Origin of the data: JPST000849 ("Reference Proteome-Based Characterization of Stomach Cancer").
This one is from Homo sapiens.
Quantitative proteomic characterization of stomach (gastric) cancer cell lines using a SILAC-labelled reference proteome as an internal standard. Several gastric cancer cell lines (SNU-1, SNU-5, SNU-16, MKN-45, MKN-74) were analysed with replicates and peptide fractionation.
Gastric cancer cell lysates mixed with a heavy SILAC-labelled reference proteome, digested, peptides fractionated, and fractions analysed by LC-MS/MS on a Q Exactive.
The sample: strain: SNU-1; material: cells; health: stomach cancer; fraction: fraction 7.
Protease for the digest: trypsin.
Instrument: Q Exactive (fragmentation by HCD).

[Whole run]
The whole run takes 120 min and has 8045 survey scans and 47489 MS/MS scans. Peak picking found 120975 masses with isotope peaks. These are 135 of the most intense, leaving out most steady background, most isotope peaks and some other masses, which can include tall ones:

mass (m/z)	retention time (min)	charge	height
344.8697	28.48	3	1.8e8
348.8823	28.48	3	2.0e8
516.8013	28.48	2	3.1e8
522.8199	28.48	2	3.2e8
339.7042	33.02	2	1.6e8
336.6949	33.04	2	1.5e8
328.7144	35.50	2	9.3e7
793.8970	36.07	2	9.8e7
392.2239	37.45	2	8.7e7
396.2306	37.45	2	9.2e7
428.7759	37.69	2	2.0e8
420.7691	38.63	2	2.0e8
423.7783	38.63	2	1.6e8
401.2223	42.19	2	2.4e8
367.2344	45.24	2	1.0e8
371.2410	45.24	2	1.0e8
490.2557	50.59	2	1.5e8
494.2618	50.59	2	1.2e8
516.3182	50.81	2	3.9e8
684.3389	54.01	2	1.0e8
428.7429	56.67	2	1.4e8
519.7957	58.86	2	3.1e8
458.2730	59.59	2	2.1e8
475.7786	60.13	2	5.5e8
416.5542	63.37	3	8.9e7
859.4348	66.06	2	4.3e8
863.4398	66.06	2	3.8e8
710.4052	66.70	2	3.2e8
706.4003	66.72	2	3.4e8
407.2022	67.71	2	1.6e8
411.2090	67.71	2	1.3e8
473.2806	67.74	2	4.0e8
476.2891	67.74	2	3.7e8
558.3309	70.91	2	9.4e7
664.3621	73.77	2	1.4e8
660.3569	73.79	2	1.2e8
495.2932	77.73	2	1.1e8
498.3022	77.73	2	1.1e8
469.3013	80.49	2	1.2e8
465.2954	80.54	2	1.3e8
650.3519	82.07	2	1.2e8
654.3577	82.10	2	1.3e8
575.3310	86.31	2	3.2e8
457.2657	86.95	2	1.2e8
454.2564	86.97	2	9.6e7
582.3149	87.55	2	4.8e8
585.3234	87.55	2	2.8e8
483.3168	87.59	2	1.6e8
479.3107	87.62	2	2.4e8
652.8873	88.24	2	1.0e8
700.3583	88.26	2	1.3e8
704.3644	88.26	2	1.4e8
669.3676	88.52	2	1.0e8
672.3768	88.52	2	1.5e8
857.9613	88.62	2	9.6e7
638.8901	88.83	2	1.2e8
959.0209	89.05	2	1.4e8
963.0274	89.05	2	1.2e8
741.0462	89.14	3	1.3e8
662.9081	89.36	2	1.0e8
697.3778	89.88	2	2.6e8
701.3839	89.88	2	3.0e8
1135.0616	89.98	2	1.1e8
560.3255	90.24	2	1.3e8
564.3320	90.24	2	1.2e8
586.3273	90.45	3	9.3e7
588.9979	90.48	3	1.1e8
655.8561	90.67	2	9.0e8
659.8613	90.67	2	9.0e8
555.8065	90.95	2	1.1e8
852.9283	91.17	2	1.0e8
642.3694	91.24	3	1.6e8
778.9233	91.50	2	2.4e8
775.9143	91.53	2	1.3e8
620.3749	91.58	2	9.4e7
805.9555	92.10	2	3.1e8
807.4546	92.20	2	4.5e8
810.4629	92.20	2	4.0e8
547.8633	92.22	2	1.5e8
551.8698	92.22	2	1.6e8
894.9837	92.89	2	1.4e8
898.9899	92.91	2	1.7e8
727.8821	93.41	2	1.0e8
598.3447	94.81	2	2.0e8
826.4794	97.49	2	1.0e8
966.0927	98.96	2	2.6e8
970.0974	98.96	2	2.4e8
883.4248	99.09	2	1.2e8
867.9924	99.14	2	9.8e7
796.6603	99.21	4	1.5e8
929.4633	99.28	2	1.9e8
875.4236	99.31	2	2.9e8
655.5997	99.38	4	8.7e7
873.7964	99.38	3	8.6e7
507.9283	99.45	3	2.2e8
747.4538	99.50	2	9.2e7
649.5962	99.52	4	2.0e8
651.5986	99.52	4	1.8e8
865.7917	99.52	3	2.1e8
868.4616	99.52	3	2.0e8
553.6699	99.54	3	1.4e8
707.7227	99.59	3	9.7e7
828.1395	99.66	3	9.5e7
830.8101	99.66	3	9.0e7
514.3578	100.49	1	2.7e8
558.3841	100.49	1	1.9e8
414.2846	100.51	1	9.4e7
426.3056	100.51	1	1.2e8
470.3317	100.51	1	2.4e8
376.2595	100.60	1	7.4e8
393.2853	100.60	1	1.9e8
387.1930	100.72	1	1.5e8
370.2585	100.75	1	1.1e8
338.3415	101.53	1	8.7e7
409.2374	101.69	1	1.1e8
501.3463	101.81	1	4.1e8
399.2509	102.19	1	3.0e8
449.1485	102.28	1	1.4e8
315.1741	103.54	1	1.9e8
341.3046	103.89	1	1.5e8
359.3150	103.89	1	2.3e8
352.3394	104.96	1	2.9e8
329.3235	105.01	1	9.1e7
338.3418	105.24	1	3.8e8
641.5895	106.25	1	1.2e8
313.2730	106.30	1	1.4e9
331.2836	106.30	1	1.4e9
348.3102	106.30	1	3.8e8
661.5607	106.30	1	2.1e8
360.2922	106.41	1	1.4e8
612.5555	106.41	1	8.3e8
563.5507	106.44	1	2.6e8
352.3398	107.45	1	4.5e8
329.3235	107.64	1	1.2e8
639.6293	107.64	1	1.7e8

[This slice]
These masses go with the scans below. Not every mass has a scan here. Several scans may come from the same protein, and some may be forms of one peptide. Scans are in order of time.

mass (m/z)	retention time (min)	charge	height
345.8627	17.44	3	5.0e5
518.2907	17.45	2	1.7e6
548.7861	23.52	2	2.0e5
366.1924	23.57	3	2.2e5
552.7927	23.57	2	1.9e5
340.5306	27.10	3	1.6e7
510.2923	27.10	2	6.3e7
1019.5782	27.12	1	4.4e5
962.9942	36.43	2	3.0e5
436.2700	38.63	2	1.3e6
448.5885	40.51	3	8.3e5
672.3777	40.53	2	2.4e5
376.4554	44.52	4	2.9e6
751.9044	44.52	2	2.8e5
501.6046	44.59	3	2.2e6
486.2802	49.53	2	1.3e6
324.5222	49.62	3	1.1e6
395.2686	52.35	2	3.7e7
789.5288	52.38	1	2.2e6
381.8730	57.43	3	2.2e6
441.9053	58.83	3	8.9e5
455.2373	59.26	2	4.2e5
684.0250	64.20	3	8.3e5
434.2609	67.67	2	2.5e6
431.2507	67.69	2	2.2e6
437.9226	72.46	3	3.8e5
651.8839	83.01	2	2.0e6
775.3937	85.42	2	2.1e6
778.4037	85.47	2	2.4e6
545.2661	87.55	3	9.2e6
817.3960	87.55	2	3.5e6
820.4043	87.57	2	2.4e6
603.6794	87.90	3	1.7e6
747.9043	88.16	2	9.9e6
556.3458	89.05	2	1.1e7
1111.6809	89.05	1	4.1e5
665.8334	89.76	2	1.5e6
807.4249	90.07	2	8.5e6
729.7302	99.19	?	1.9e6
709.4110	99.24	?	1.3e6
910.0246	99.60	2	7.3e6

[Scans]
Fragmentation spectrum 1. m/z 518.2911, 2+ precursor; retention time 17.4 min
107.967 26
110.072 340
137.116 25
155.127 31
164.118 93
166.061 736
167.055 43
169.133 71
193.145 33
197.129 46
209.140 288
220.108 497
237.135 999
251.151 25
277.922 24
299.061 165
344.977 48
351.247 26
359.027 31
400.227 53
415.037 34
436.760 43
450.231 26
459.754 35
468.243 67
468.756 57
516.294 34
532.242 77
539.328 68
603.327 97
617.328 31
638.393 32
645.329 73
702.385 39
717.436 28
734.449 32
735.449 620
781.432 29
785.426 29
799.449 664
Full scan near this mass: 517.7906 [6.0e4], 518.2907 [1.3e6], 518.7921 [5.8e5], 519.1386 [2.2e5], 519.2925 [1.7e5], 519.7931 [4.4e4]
Possible sequences:
1. VHPVSTM[+15.9949]IK[+8.0142]: 0.99
Protein: L-lactate dehydrogenase A chain (LDHA, P00338)
Peak identities: 237.135 b2, 799.449 y7, 735.449 y7-CH4SO, 110.072 imm. H, 209.140 a2, 603.327 y5, 532.242 internal PVSTM[+15.9949], 645.329 internal PVSTM[+15.9949]I, 169.133 internal PV-CO, 539.328 y5-CH4SO, 468.756 y8++, 400.227 y7++, 197.129 internal PV, 436.760 y8-CH4SO++, 459.754 y8-H2O++, 516.294 y4, 638.393 y6-CH4SO, 155.127 y1, 781.432 y7-H2O, 351.247 y3-CH4SO, 137.116 y1-H2O

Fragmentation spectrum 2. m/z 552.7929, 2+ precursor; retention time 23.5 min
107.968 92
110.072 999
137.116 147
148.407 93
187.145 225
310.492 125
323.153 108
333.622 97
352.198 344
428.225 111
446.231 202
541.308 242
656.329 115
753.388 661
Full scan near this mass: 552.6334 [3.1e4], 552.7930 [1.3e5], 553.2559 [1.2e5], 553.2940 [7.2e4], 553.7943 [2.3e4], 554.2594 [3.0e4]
Possible sequences:
1. TLHPDLGTDK[+8.0142]: 0.90
Protein: L-lactate dehydrogenase A chain (LDHA, P00338)
Peak identities: 110.072 imm. H, 753.388 y7, 352.198 b3, 541.308 y5, 187.145 a2, 137.116 y1-H2O, 656.329 y6, 428.225 y4

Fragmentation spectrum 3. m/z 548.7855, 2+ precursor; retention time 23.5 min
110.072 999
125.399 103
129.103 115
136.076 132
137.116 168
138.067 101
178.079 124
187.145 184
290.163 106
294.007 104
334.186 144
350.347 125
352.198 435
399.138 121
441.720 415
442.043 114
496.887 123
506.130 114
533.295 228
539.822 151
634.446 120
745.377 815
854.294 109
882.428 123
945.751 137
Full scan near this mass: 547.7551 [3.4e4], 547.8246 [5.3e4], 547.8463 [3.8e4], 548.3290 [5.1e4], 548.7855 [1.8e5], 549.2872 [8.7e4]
Compared with scan 2, the neutral mass is about 8.01 Da lighter. The peaks in common include that scan's b3. Shifted by that mass: scan 2's y5 to 533.295, y7 to 745.377.
Possible sequences:
1. TLHPDLGTDK: 0.90
Protein: L-lactate dehydrogenase A chain (LDHA, P00338)
Peak identities: 110.072 imm. H, 745.377 y7, 352.198 b3, 441.720 y8++, 533.295 y5, 187.145 a2, 334.186 b3-H2O, 882.428 y8, 129.103 y1-H2O

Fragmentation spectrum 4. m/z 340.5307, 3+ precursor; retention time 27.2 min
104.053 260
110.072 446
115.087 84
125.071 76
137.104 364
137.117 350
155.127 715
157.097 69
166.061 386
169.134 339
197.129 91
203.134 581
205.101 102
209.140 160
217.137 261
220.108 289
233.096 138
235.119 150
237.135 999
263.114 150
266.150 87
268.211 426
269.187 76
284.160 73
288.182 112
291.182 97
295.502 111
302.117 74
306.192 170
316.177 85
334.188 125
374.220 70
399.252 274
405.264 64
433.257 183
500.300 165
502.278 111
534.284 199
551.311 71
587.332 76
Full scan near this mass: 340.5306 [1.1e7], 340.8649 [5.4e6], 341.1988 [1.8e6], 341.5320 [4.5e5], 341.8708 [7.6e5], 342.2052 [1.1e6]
Against scan 1, the neutral mass is about 16.00 Da lighter. Shared peaks include that scan's b2 and y1. Shifted by that mass: scan 1's y4 to 500.300, y5 to 587.332.
Possible sequences:
1. VHPVSTMIK[+8.0142]: 0.99
Protein: L-lactate dehydrogenase A chain (LDHA, P00338)
Peak identities: 237.135 b2, 155.127 y1, 110.072 imm. H, 268.211 y2, 137.117 y1-H2O, 169.134 internal PV-CO, 399.252 y3, 104.053 imm. M, 433.257 b4, 306.192 a3, 500.300 y4, 209.140 a2, 235.119 internal HP, 233.096 internal TM, 334.188 b3, 502.278 b5-H2O, 205.101 internal TM-CO, 197.129 internal PV, 266.150 internal PVS-H2O, 316.177 b3-H2O, 587.332 y5, 284.160 internal PVS, 405.264 a4

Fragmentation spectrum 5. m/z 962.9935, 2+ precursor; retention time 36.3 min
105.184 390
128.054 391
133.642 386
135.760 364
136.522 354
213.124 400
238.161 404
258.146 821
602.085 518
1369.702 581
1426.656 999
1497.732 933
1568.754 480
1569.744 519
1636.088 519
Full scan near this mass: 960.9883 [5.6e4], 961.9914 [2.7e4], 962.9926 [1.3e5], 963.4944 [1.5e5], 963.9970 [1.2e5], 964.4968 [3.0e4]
Possible sequences:
1. SAVVAAGGGSSGQVTSNGSIGR[+6.0201]: 0.60
Protein: Putative lipid scramblase CLPTM1 (CLPTM1, O96005), if the peptide is right
Peak identities: 1497.732 y17, 258.146 b3, 1369.702 y15, 1569.744 y18 iso1, 1568.754 y18, 238.161 y2

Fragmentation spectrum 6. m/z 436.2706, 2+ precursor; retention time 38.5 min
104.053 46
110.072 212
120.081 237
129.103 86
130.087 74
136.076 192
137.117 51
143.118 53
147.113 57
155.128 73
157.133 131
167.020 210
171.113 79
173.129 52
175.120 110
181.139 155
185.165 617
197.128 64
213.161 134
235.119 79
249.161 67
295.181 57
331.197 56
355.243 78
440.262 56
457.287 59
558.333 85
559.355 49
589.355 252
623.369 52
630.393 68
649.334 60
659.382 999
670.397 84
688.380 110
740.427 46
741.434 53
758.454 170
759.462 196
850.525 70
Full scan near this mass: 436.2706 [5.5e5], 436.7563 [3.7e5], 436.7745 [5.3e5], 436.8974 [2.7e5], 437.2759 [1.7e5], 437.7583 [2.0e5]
Possible sequences:
1. IVTTYIR[+6.0201]: 0.99
Protein: Dynamin-2 (DNM2, P50570)
Peak identities: 659.382 y5, 185.165 a2, 136.076 imm. Y, 758.454 y6, 181.139 y1, 213.161 b2, 558.333 y4, 457.287 y3, 440.262 y3-NH3, 741.434 y6-NH3

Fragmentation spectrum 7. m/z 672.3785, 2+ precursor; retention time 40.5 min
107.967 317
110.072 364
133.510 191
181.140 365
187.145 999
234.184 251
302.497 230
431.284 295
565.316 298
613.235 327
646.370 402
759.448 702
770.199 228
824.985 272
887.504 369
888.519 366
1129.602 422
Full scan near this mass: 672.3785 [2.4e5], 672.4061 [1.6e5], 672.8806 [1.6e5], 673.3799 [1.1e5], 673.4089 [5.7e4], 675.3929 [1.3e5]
Possible sequences:
1. TLNQQLTNHIR[+6.0201]: 0.99
Protein: Dynamin-2 (DNM2, P50570)
Peak identities: 187.145 a2, 759.448 y6, 1129.602 y9, 646.370 y5, 887.504 y7, 181.140 y1, 110.072 imm. H, 565.316 y9++, 431.284 y3

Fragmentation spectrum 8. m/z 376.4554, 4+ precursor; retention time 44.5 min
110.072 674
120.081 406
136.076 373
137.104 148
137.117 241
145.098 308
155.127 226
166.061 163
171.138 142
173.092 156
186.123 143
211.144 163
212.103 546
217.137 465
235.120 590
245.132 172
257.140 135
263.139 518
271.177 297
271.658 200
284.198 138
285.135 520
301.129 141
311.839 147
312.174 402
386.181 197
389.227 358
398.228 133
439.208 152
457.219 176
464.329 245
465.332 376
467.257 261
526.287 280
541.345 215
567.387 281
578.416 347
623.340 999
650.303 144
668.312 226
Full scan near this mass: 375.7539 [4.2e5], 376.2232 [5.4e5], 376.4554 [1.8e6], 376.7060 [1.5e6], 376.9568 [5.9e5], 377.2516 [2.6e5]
Possible sequences:
1. LFHTAPNVPHYAK[+8.0142]: 0.85
Protein: Methionine aminopeptidase 1 (METAP1, P53582)
Peak identities: 623.340 y5, 110.072 imm. H, 120.081 imm. F, 312.174 y5++, 136.076 imm. Y, 389.227 y3, 526.287 y4, 467.257 y8++, 137.117 y1-H2O, 155.127 y1, 386.181 internal FHT, 457.219 internal FHTA, 311.839 y8+++

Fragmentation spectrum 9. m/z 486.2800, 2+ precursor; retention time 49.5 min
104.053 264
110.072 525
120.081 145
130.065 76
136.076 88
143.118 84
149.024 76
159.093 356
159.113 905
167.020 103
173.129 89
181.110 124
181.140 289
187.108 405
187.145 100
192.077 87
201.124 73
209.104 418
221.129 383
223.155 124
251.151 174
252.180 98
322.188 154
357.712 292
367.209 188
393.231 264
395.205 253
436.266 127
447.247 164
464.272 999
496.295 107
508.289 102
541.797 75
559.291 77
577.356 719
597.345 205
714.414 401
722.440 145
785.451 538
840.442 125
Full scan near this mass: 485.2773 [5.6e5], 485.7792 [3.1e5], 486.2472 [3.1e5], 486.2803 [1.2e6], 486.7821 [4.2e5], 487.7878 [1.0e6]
Possible sequences:
1. SVAHLPWR[+6.0201]: 0.99
Protein: Putative lipid scramblase CLPTM1 (CLPTM1, O96005)
Peak identities: 464.272 y3, 159.113 a2, 577.356 y4, 785.451 y6, 110.072 imm. H, 209.104 internal AH, 187.108 b2, 714.414 y5, 159.093 imm. W, 357.712 y5++, 181.140 y1, 393.231 y6++, 395.205 b4, 367.209 a4, 251.151 internal HL, 447.247 y3-NH3, 322.188 internal AHL, 181.110 internal AH-CO, 223.155 internal HL-CO, 508.289 b5

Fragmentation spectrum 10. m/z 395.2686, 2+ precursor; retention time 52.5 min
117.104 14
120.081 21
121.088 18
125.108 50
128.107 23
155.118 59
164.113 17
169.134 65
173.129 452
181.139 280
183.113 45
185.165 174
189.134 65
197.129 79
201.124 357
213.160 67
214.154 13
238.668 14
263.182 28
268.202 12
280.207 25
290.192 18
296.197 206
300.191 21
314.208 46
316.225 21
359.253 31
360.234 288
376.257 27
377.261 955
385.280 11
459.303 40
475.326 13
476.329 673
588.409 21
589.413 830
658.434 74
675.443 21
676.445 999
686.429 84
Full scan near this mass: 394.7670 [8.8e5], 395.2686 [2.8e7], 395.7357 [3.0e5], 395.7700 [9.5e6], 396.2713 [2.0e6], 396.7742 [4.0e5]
Possible sequences:
1. LSIVPVR[+6.0201]: 0.99
Protein: Small ribosomal subunit protein uS5 (RPS2, P15880)
Peak identities: 676.445 y6, 377.261 y3, 589.413 y5, 476.329 y4, 173.129 a2, 201.124 b2, 360.234 y3-NH3, 181.139 y1, 296.197 b3-H2O, 185.165 internal IV-CO, 197.129 internal VP, 658.434 y6-H2O, 213.160 internal IV, 169.134 internal VP-CO, 314.208 b3, 183.113 b2-H2O, 459.303 y4-NH3, 359.253 y3-H2O, 263.182 y2-NH3, 280.207 y2, 300.191 internal SIV, 164.113 y1-NH3, 238.668 y4++

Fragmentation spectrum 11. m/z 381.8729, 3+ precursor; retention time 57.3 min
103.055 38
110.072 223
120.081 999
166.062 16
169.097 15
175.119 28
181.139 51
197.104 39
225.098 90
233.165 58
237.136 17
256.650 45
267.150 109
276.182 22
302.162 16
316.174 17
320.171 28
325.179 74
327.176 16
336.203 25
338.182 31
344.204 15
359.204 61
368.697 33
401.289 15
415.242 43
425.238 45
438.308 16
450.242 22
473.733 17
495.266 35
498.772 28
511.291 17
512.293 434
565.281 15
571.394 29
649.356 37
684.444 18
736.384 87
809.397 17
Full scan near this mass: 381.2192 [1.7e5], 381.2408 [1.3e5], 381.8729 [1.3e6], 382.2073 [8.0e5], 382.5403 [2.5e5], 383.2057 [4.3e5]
Possible sequences:
1. FFLSHPAYR[+6.0201]: 0.99
Protein: Dynamin-2 (DNM2, P50570) (or a close relative)
Peak identities: 120.081 imm. F, 512.293 y4, 110.072 imm. H, 267.150 a2, 225.098 internal SH, 736.384 y6, 325.179 y5++, 181.139 y1, 256.650 y4++, 425.238 y7++, 415.242 y3, 197.104 internal SH-CO, 649.356 y5, 495.266 b4, 368.697 y6++, 338.182 internal LSH, 498.772 y8++, 320.171 internal LSH-H2O, 327.176 y2-NH3, 169.097 internal PA, 344.204 y2

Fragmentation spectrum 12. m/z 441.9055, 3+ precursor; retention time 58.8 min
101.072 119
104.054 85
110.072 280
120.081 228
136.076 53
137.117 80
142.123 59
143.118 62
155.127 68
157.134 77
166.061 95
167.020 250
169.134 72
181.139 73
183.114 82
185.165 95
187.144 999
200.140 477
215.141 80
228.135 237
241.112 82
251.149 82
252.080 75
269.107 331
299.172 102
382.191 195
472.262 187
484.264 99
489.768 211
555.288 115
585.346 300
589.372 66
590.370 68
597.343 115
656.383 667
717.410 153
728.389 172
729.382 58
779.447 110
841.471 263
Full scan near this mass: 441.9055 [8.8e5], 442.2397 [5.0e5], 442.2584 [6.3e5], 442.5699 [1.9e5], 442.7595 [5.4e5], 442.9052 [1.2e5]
Possible sequences:
1. TIMHLMINNTK[+8.0142]: 0.99
Protein: Dynamin-2 (DNM2, P50570) (or a close relative)
Peak identities: 187.144 a2, 110.072 imm. H, 841.471 y7, 489.768 y8++, 382.191 internal IMH, 472.262 internal LMIN, 728.389 y6, 597.343 y5, 555.288 y9++, 299.172 y5++, 484.264 y4, 104.054 imm. M, 137.117 y1-H2O, 215.141 b2, 155.127 y1

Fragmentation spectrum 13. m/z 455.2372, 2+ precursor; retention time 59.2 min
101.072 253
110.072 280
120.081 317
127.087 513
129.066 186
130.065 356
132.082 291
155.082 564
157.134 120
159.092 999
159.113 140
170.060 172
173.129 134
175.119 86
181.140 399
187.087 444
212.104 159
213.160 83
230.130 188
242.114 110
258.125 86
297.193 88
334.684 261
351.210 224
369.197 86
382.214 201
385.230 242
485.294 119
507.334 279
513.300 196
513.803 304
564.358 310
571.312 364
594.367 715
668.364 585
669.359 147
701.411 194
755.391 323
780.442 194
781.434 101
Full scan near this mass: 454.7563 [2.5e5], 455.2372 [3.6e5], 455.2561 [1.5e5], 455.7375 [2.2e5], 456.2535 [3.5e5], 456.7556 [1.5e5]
Possible sequences:
1. GPSPWGFR[+6.0201]: 0.99
Protein: PDZ and LIM domain protein 4 (PDLIM4, P50479)
Peak identities: 159.092 imm. W, 668.364 y5, 155.082 b2, 127.087 a2, 181.140 y1, 571.312 y4, 755.391 y6, 120.081 imm. F, 334.684 y5++, 385.230 y3, 242.114 b3, 369.197 y6-H2O++

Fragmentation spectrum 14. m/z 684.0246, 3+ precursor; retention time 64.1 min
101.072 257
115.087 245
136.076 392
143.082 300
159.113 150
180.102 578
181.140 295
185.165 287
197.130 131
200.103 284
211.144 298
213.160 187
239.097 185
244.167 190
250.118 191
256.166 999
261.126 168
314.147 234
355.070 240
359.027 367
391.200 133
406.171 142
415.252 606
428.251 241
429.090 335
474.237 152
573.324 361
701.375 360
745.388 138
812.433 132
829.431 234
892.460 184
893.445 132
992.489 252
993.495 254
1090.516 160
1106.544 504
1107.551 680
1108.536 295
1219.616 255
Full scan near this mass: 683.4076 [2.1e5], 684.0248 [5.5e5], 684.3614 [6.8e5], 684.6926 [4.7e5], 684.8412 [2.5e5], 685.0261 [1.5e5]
Possible sequences:
1. AALVAQNYINYQQGTPHR[+6.0201]: 0.99
Protein: Latexin (LXN, Q9BS40)
Peak identities: 256.166 b3, 1107.551 y9 iso1, 415.252 y3, 1106.544 y9, 136.076 imm. Y, 573.324 y5, 701.375 y6, 143.082 b2, 181.140 y1, 185.165 internal LV-CO, 200.103 internal AQ, 101.072 imm. Q, 1219.616 y10, 993.495 y8 iso1, 992.489 y8, 115.087 a2, 314.147 internal AQN, 829.431 y7, 213.160 internal LV, 406.171 internal QNY, 391.200 internal NYI

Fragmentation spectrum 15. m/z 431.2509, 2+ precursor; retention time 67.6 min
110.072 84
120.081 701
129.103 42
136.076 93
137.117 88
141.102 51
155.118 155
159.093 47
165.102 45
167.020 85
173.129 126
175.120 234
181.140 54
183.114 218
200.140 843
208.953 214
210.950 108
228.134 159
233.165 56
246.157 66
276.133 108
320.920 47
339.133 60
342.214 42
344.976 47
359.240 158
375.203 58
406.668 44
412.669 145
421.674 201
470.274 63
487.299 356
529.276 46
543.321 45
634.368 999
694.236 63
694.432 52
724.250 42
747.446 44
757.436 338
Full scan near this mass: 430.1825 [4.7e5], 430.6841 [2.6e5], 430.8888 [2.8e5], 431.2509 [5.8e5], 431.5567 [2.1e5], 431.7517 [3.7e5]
Possible sequences:
1. NLFQLAR: 0.99
Protein: Vacuolar protein sorting-associated protein 4B (VPS4B, O75351)
Peak identities: 634.368 y5, 200.140 a2, 120.081 imm. F, 487.299 y4, 175.120 y1, 228.134 b2, 359.240 y3, 276.133 internal FQ, 246.157 y2, 470.274 y4-NH3, 375.203 b3, 747.446 y6, 342.214 y3-NH3

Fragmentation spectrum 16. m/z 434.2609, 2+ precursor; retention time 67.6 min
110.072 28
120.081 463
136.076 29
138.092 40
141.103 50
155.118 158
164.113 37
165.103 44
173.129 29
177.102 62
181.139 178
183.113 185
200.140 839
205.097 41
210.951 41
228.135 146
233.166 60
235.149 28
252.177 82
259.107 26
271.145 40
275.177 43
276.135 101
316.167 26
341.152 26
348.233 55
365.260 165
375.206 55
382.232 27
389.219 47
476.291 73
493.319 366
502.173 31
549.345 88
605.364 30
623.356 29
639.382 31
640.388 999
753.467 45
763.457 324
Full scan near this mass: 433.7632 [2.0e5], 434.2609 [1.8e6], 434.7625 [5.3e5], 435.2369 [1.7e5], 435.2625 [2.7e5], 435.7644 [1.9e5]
Compared with scan 15, this peptide measures about 6.02 Da heavier. Recurring here: that scan's b2 and b3. Shifted by that mass: scan 15's y1 to 181.139, y2 to 252.177, y3 to 365.260, y4 to 493.319, y5 to 640.388.
Possible sequences:
1. NLFQLAR[+6.0201]: 0.99
Protein: Vacuolar protein sorting-associated protein 4B (VPS4B, O75351)
Peak identities: 640.388 y5, 200.140 a2, 120.081 imm. F, 493.319 y4, 181.139 y1, 365.260 y3, 228.135 b2, 276.135 internal FQ, 252.177 y2, 476.291 y4-NH3, 375.206 b3, 348.233 y3-NH3, 389.219 internal LFQ, 753.467 y6, 164.113 y1-NH3, 623.356 y5-NH3, 235.149 y2-NH3

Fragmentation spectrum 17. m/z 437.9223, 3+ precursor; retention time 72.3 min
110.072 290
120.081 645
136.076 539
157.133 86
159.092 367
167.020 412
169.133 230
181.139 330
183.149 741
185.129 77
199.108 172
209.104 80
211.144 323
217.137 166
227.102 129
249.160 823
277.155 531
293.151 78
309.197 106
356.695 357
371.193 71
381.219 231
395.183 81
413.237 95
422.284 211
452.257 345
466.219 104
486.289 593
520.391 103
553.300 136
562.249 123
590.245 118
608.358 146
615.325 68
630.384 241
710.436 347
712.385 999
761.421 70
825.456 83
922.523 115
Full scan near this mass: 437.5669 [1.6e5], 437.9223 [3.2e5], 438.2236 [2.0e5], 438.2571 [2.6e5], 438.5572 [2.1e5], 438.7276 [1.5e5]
Possible sequences:
1. IYIPLPEPHAR[+6.0201]: 0.99
Protein: Vacuolar protein sorting-associated protein 4B (VPS4B, O75351)
Peak identities: 712.385 y6, 249.160 a2, 183.149 internal IP-CO, 486.289 y4, 136.076 imm. Y, 277.155 b2, 356.695 y6++, 181.139 y1, 211.144 internal IP, 110.072 imm. H, 199.108 internal PE-CO, 227.102 internal PE, 922.523 y8, 413.237 y7++, 209.104 internal HA, 615.325 y5

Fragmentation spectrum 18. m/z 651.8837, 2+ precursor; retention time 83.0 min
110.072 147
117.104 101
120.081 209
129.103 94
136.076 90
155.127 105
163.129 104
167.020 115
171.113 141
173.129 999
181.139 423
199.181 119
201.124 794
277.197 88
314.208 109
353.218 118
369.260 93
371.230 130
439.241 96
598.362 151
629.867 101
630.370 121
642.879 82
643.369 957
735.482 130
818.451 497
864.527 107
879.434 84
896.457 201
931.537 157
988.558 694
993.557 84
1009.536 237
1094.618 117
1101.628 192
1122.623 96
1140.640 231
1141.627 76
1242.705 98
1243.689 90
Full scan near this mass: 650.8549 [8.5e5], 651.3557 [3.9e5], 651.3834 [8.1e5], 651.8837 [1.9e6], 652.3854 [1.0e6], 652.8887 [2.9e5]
Possible sequences:
1. R[+6.0201]FEELTNLIR[+6.0201]: 0.99
Protein: Eukaryotic translation initiation factor 3 subunit C-like protein (EIF3CL, B5ME19) (or a close relative)
Peak identities: 643.369 prec-NH3++, 181.139 y1, 1009.536 b8, 1140.640 y9, 120.081 imm. F, 896.457 b7, 735.482 y6, 864.527 y7, 163.129 y1-H2O, 439.241 b3, 1122.623 b9, 277.197 y2-NH3, 879.434 b7-NH3, 993.557 y8, 642.879 prec-H2O++

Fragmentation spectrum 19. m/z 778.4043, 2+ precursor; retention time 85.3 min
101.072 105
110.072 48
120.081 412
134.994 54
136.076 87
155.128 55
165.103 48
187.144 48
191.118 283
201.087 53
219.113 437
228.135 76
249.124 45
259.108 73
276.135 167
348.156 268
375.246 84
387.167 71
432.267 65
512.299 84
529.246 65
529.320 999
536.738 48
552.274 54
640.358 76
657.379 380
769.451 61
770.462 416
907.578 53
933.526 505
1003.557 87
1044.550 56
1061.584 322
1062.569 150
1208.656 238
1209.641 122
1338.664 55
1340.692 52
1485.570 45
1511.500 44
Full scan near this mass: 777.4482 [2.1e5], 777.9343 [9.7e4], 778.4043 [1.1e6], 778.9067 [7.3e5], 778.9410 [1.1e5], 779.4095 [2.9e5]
Possible sequences:
1. FAEFQYLQPGPPR[+6.0201]: 0.99
Protein: Cell cycle and apoptosis regulator protein 2 (CCAR2, Q8N163)
Peak identities: 529.320 y5, 933.526 y8, 219.113 b2, 770.462 y7, 120.081 imm. F, 657.379 y6, 1061.584 y9, 191.118 a2, 348.156 b3, 1208.656 y10, 276.135 internal FQ, 101.072 imm. Q, 136.076 imm. Y, 375.246 y3, 640.358 y6-NH3, 432.267 y4, 1044.550 y9-NH3, 201.087 internal AE

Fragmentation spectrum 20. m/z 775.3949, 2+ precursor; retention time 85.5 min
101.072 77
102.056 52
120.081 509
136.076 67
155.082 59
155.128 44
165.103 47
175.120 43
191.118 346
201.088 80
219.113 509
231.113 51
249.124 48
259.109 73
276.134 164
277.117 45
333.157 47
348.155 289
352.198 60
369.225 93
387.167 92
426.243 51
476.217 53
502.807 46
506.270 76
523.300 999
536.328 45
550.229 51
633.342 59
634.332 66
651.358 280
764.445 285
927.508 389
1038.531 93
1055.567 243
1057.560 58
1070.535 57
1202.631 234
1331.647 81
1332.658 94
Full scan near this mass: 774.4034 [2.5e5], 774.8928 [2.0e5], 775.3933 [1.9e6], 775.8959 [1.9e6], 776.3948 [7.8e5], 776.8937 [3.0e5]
Against scan 19, this peptide measures about 6.02 Da lighter. Shared peaks include that scan's b2 and b3. Moved by the same mass: scan 19's y3 to 369.225, y4 to 426.243, y5 to 523.300, y6 to 651.358, y7 to 764.445.
Possible sequences:
1. FAEFQYLQPGPPR: 0.99
Protein: Cell cycle and apoptosis regulator protein 2 (CCAR2, Q8N163)
Peak identities: 523.300 y5, 120.081 imm. F, 219.113 b2, 927.508 y8, 191.118 a2, 348.155 b3, 764.445 y7, 651.358 y6, 1055.567 y9, 1202.631 y10, 276.134 internal FQ, 369.225 y3, 1038.531 y9-NH3, 201.088 internal AE, 101.072 imm. Q, 506.270 y5-NH3, 259.109 internal EF-H2O, 136.076 imm. Y, 634.332 y6-NH3, 352.198 y3-NH3, 155.082 internal PG, 476.217 internal AEFQ, 102.056 imm. E, 426.243 y4, 249.124 internal EF-CO, 277.117 internal EF, 175.120 y1

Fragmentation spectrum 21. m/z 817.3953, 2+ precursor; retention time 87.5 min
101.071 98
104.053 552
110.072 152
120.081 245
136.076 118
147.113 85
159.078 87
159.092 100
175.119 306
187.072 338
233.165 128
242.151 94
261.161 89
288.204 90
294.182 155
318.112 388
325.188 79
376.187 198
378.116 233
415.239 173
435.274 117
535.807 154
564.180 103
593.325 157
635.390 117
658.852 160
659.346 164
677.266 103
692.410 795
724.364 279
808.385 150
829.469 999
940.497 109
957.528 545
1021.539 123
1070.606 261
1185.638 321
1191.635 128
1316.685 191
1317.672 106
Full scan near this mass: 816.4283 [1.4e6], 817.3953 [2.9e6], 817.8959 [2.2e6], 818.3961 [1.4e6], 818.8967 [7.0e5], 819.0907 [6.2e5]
Possible sequences:
1. GEMMDLQHGSLFLR: 0.99
Protein: L-lactate dehydrogenase A chain (LDHA, P00338)
Peak identities: 829.469 y7, 692.410 y6, 104.053 imm. M, 957.528 y8, 318.112 b3, 187.072 b2, 1185.638 y10, 175.119 y1, 724.364 y12++, 1070.606 y9, 120.081 imm. F, 378.116 internal MMD, 1316.685 y11, 415.239 y7++, 593.325 y10++, 535.807 y9++, 110.072 imm. H, 808.385 prec-H2O++, 233.165 internal LF-CO, 635.390 y5, 435.274 y3, 940.497 y8-NH3, 564.180 b5, 677.266 b6, 101.071 imm. Q, 242.151 internal LQ, 288.204 y2, 261.161 internal LF, 159.078 a2

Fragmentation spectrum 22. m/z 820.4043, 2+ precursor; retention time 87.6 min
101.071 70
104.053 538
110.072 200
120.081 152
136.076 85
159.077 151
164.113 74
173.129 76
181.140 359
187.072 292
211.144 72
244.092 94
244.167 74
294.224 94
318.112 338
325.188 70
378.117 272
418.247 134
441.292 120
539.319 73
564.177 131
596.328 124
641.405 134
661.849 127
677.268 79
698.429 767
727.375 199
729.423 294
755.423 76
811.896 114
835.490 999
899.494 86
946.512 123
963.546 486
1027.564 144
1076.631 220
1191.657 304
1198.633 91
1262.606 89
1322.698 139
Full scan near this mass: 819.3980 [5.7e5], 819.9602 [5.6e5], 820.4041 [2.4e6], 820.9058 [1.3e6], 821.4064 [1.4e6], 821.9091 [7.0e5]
Against scan 21, the neutral mass is about 6.02 Da heavier. Shared peaks include scan 21's b2, b3, b5 and b6. Shifted by that mass: that scan's y1 to 181.140, y2 to 294.224, y3 to 441.292, y5 to 641.405, y6 to 698.429.
Possible sequences:
1. GEMMDLQHGSLFLR[+6.0201]: 0.99
Protein: L-lactate dehydrogenase A chain (LDHA, P00338)
Peak identities: 835.490 y7, 698.429 y6, 104.053 imm. M, 963.546 y8, 181.140 y1, 318.112 b3, 1191.657 y10, 187.072 b2, 378.117 internal MMD, 1076.631 y9, 110.072 imm. H, 727.375 y12++, 120.081 imm. F, 159.077 a2, 1322.698 y11, 641.405 y5, 418.247 y7++, 564.177 b5, 661.849 y11++, 596.328 y10++, 946.512 y8-NH3, 441.292 y3, 811.896 prec-NH3++, 294.224 y2, 677.268 b6, 164.113 y1-NH3, 101.071 imm. Q

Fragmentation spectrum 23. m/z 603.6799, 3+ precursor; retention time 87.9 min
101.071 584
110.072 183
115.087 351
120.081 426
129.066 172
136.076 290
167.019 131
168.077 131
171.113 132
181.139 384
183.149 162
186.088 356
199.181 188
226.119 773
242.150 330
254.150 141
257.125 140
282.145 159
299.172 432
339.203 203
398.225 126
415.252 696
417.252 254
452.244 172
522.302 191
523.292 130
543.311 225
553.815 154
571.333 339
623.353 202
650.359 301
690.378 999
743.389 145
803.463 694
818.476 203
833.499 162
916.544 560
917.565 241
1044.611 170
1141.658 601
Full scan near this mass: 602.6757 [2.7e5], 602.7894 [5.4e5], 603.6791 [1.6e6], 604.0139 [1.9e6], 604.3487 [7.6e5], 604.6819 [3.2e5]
Possible sequences:
1. QGILGAQPQLIFQPHR[+6.0201]: 0.99
Protein: Cell cycle and apoptosis regulator protein 2 (CCAR2, Q8N163)
Peak identities: 690.378 y5, 226.119 internal QP, 415.252 y3, 803.463 y6, 1141.658 y9, 101.071 a1, 916.544 y7, 299.172 b3, 120.081 imm. F, 181.139 y1, 186.088 b2, 571.333 y9++, 242.150 internal QL, 650.359 b7-H2O, 543.311 y4, 339.203 internal PQL, 522.302 b6-H2O, 110.072 imm. H, 129.066 internal GA, 1044.611 y8, 282.145 b3-NH3, 257.125 internal GAQ, 171.113 internal GI, 168.077 b2-H2O, 523.292 b6-NH3, 398.225 y3-NH3

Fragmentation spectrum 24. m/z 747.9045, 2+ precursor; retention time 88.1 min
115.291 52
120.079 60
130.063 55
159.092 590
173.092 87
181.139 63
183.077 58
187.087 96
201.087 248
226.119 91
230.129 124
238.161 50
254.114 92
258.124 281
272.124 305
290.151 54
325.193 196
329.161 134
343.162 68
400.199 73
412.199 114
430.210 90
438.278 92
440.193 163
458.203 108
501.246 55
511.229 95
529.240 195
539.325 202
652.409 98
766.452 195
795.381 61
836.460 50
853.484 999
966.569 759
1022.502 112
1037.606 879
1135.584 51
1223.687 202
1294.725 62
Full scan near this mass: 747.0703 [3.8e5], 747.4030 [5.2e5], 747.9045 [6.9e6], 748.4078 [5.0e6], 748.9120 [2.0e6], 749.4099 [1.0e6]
Possible sequences:
1. EAAWAISNLTISGR[+6.0201]: 0.99
Protein: Importin subunit alpha-3 (KPNA4, O00629) (or a close relative)
Peak identities: 853.484 y8, 1037.606 y10, 966.569 y9, 159.092 imm. W, 272.124 b3, 258.124 internal AW, 201.087 b2, 1223.687 y11, 539.325 y5, 325.193 y3, 766.452 y7, 529.240 b5, 440.193 b4-H2O, 329.161 internal AAW, 230.129 internal AW-CO, 458.203 b4, 652.409 y6, 511.229 b5-H2O, 254.114 b3-H2O, 438.278 y4, 430.210 a4, 173.092 a2, 400.199 internal AAWA, 181.139 y1, 1294.725 y12, 183.077 b2-H2O, 501.246 a5, 238.161 y2, 836.460 y8-NH3

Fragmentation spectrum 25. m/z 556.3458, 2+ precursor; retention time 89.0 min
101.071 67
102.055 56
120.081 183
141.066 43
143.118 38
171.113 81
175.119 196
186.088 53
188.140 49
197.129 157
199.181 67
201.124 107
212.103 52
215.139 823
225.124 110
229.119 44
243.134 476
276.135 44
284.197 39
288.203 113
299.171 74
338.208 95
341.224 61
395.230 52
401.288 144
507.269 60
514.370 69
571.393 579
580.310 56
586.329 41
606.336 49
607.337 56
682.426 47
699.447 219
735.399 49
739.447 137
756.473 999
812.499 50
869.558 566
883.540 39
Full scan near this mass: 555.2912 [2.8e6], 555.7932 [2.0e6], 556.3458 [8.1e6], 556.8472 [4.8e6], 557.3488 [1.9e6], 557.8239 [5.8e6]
Possible sequences:
1. ELLGQGLLLR: 0.99
Protein: Eukaryotic translation initiation factor 3 subunit C-like protein (EIF3CL, B5ME19) (or a close relative)
Peak identities: 756.473 y7, 215.139 a2, 571.393 y5, 869.558 y8, 243.134 b2, 699.447 y6, 175.119 y1, 401.288 y3, 739.447 y7-NH3, 288.203 y2, 225.124 b2-H2O, 338.208 b3-H2O, 171.113 internal LG, 299.171 internal LGQ, 514.370 y4, 101.071 imm. Q, 580.310 b6-H2O, 102.055 a1, 186.088 internal GQ, 395.230 b4-H2O, 682.426 y6-NH3, 284.197 internal LLG, 143.118 internal LG-CO

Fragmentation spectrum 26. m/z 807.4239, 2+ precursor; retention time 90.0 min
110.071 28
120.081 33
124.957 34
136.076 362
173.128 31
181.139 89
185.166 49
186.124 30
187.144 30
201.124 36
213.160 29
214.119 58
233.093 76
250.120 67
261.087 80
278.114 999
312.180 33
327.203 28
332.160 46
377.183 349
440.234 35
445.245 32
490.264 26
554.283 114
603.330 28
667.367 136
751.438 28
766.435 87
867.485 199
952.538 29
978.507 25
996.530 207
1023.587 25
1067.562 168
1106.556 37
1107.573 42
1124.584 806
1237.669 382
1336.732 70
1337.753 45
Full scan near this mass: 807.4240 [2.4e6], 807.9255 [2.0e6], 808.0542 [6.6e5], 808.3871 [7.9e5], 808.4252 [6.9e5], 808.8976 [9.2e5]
Possible sequences:
1. YNVLGAETVLNQMR[+6.0201]: 0.99
Protein: Heterogeneous nuclear ribonucleoprotein U-like protein 2 (HNRNPUL2, Q1KMD3)
Peak identities: 278.114 b2, 1124.584 y10, 1237.669 y11, 136.076 imm. Y, 377.183 b3, 996.530 y8, 867.485 y7, 1067.562 y9, 667.367 y5, 554.283 y4, 181.139 y1, 766.435 y6, 261.087 b2-NH3, 1336.732 y12, 250.120 a2, 214.119 internal NV, 185.166 internal VL-CO, 201.124 internal TV, 312.180 y2, 173.128 internal TV-CO, 186.124 internal NV-CO, 213.160 internal VL, 327.203 internal NVL, 490.264 b4, 978.507 y8-H2O

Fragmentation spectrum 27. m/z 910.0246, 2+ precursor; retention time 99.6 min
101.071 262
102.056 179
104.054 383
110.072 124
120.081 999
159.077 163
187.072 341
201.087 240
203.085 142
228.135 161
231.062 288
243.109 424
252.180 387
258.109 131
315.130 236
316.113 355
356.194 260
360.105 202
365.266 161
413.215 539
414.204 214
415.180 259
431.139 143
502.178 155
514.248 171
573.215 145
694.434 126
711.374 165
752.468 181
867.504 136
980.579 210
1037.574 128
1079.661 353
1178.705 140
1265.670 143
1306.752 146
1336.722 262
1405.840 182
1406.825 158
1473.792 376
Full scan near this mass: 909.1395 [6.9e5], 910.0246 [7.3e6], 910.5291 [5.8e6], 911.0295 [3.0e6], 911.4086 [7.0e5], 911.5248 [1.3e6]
Possible sequences:
1. DAQVVQVVLDGLSNILK[+8.0142]: 0.99
Protein: Importin subunit alpha-3 (KPNA4, O00629)
Peak identities: 1079.661 y10, 187.072 b2, 101.071 imm. Q, 315.130 b3, 414.204 b4, 980.579 y9, 1405.840 y13, 752.468 y7, 159.077 a2, 1178.705 y11, 867.504 y8, 694.434 y13-H2O++

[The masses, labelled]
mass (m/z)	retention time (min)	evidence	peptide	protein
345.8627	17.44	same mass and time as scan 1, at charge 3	VHPVSTM[+15.9949]IK[+8.0142]	LDHA
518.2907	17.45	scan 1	VHPVSTM[+15.9949]IK[+8.0142]	LDHA
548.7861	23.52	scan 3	TLHPDLGTDK	LDHA
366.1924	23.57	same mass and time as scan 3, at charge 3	TLHPDLGTDK	LDHA
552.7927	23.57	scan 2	TLHPDLGTDK[+8.0142]	LDHA
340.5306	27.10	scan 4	VHPVSTMIK[+8.0142]	LDHA
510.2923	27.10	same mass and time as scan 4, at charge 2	VHPVSTMIK[+8.0142]	LDHA
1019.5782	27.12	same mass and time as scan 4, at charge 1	VHPVSTMIK[+8.0142]	LDHA
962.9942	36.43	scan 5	SAVVAAGGGSSGQVTSNGSIGR[+6.0201] (uncertain)	CLPTM1, if the peptide is right
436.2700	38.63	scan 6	IVTTYIR[+6.0201]	DNM2
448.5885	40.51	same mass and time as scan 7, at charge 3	TLNQQLTNHIR[+6.0201]	DNM2
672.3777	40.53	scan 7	TLNQQLTNHIR[+6.0201]	DNM2
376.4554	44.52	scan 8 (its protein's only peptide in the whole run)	LFHTAPNVPHYAK[+8.0142]	METAP1 (rests on one peptide)
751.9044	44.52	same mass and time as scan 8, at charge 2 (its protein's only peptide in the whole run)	LFHTAPNVPHYAK[+8.0142]	METAP1 (rests on one peptide)
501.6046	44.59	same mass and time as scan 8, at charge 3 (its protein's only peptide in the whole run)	LFHTAPNVPHYAK[+8.0142]	METAP1 (rests on one peptide)
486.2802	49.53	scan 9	SVAHLPWR[+6.0201]	CLPTM1
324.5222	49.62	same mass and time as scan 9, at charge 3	SVAHLPWR[+6.0201]	CLPTM1
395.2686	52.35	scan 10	LSIVPVR[+6.0201]	RPS2
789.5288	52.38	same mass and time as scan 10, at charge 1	LSIVPVR[+6.0201]	RPS2
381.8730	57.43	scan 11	FFLSHPAYR[+6.0201]	DNM2 (or a close relative)
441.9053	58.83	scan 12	TIMHLMINNTK[+8.0142]	DNM2 (or a close relative)
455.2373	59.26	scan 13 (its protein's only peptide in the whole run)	GPSPWGFR[+6.0201]	PDLIM4 (rests on one peptide)
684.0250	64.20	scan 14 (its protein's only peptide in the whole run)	AALVAQNYINYQQGTPHR[+6.0201]	LXN (rests on one peptide)
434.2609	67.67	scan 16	NLFQLAR[+6.0201]	VPS4B
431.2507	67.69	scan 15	NLFQLAR	VPS4B
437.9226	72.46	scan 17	IYIPLPEPHAR[+6.0201]	VPS4B
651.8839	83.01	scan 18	R[+6.0201]FEELTNLIR[+6.0201]	EIF3CL (or a close relative)
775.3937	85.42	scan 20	FAEFQYLQPGPPR	CCAR2
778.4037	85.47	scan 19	FAEFQYLQPGPPR[+6.0201]	CCAR2
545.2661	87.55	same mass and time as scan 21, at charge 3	GEMMDLQHGSLFLR	LDHA
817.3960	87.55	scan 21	GEMMDLQHGSLFLR	LDHA
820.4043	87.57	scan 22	GEMMDLQHGSLFLR[+6.0201]	LDHA
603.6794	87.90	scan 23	QGILGAQPQLIFQPHR[+6.0201]	CCAR2
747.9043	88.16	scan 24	EAAWAISNLTISGR[+6.0201]	KPNA4 (or a close relative)
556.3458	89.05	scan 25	ELLGQGLLLR	EIF3CL (or a close relative)
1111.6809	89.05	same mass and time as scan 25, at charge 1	ELLGQGLLLR	EIF3CL (or a close relative)
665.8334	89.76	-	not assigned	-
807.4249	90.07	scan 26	YNVLGAETVLNQMR[+6.0201]	HNRNPUL2
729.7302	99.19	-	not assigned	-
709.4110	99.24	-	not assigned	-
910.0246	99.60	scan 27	DAQVVQVVLDGLSNILK[+8.0142]	KPNA4

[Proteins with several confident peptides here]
- Scans 1, 2, 3, 4, 21 and 22: 3 peptides of L-lactate dehydrogenase A chain (LDHA, P00338). These scans cover residues 60-73, 213-222 and 270-278 of its 332 residues.
- Scans 6, 7, 11 and 12: 4 peptides of Dynamin-2 (DNM2, P50570). These scans cover residues 258-266, 280-290, 459-465 and 678-688 of its 870 residues. 2 of the peptides could also come from a close relative.
- Scans 15, 16 and 17: 2 peptides of Vacuolar protein sorting-associated protein 4B (VPS4B, O75351). These scans cover residues 218-224 and 296-306 of its 444 residues.
- Scans 18 and 25: 2 peptides of Eukaryotic translation initiation factor 3 subunit C-like protein (EIF3CL, B5ME19). These scans cover residues 56-65 and 645-654 of its 914 residues. Each could also come from a close relative.
- Scans 19, 20 and 23: 2 peptides of Cell cycle and apoptosis regulator protein 2 (CCAR2, Q8N163). These scans cover residues 139-154 and 405-417 of its 923 residues.
- Scans 24 and 27: 2 peptides of Importin subunit alpha-3 (KPNA4, O00629). These scans cover residues 387-400 and 424-440 of its 521 residues. 1 of the peptides could also come from a close relative.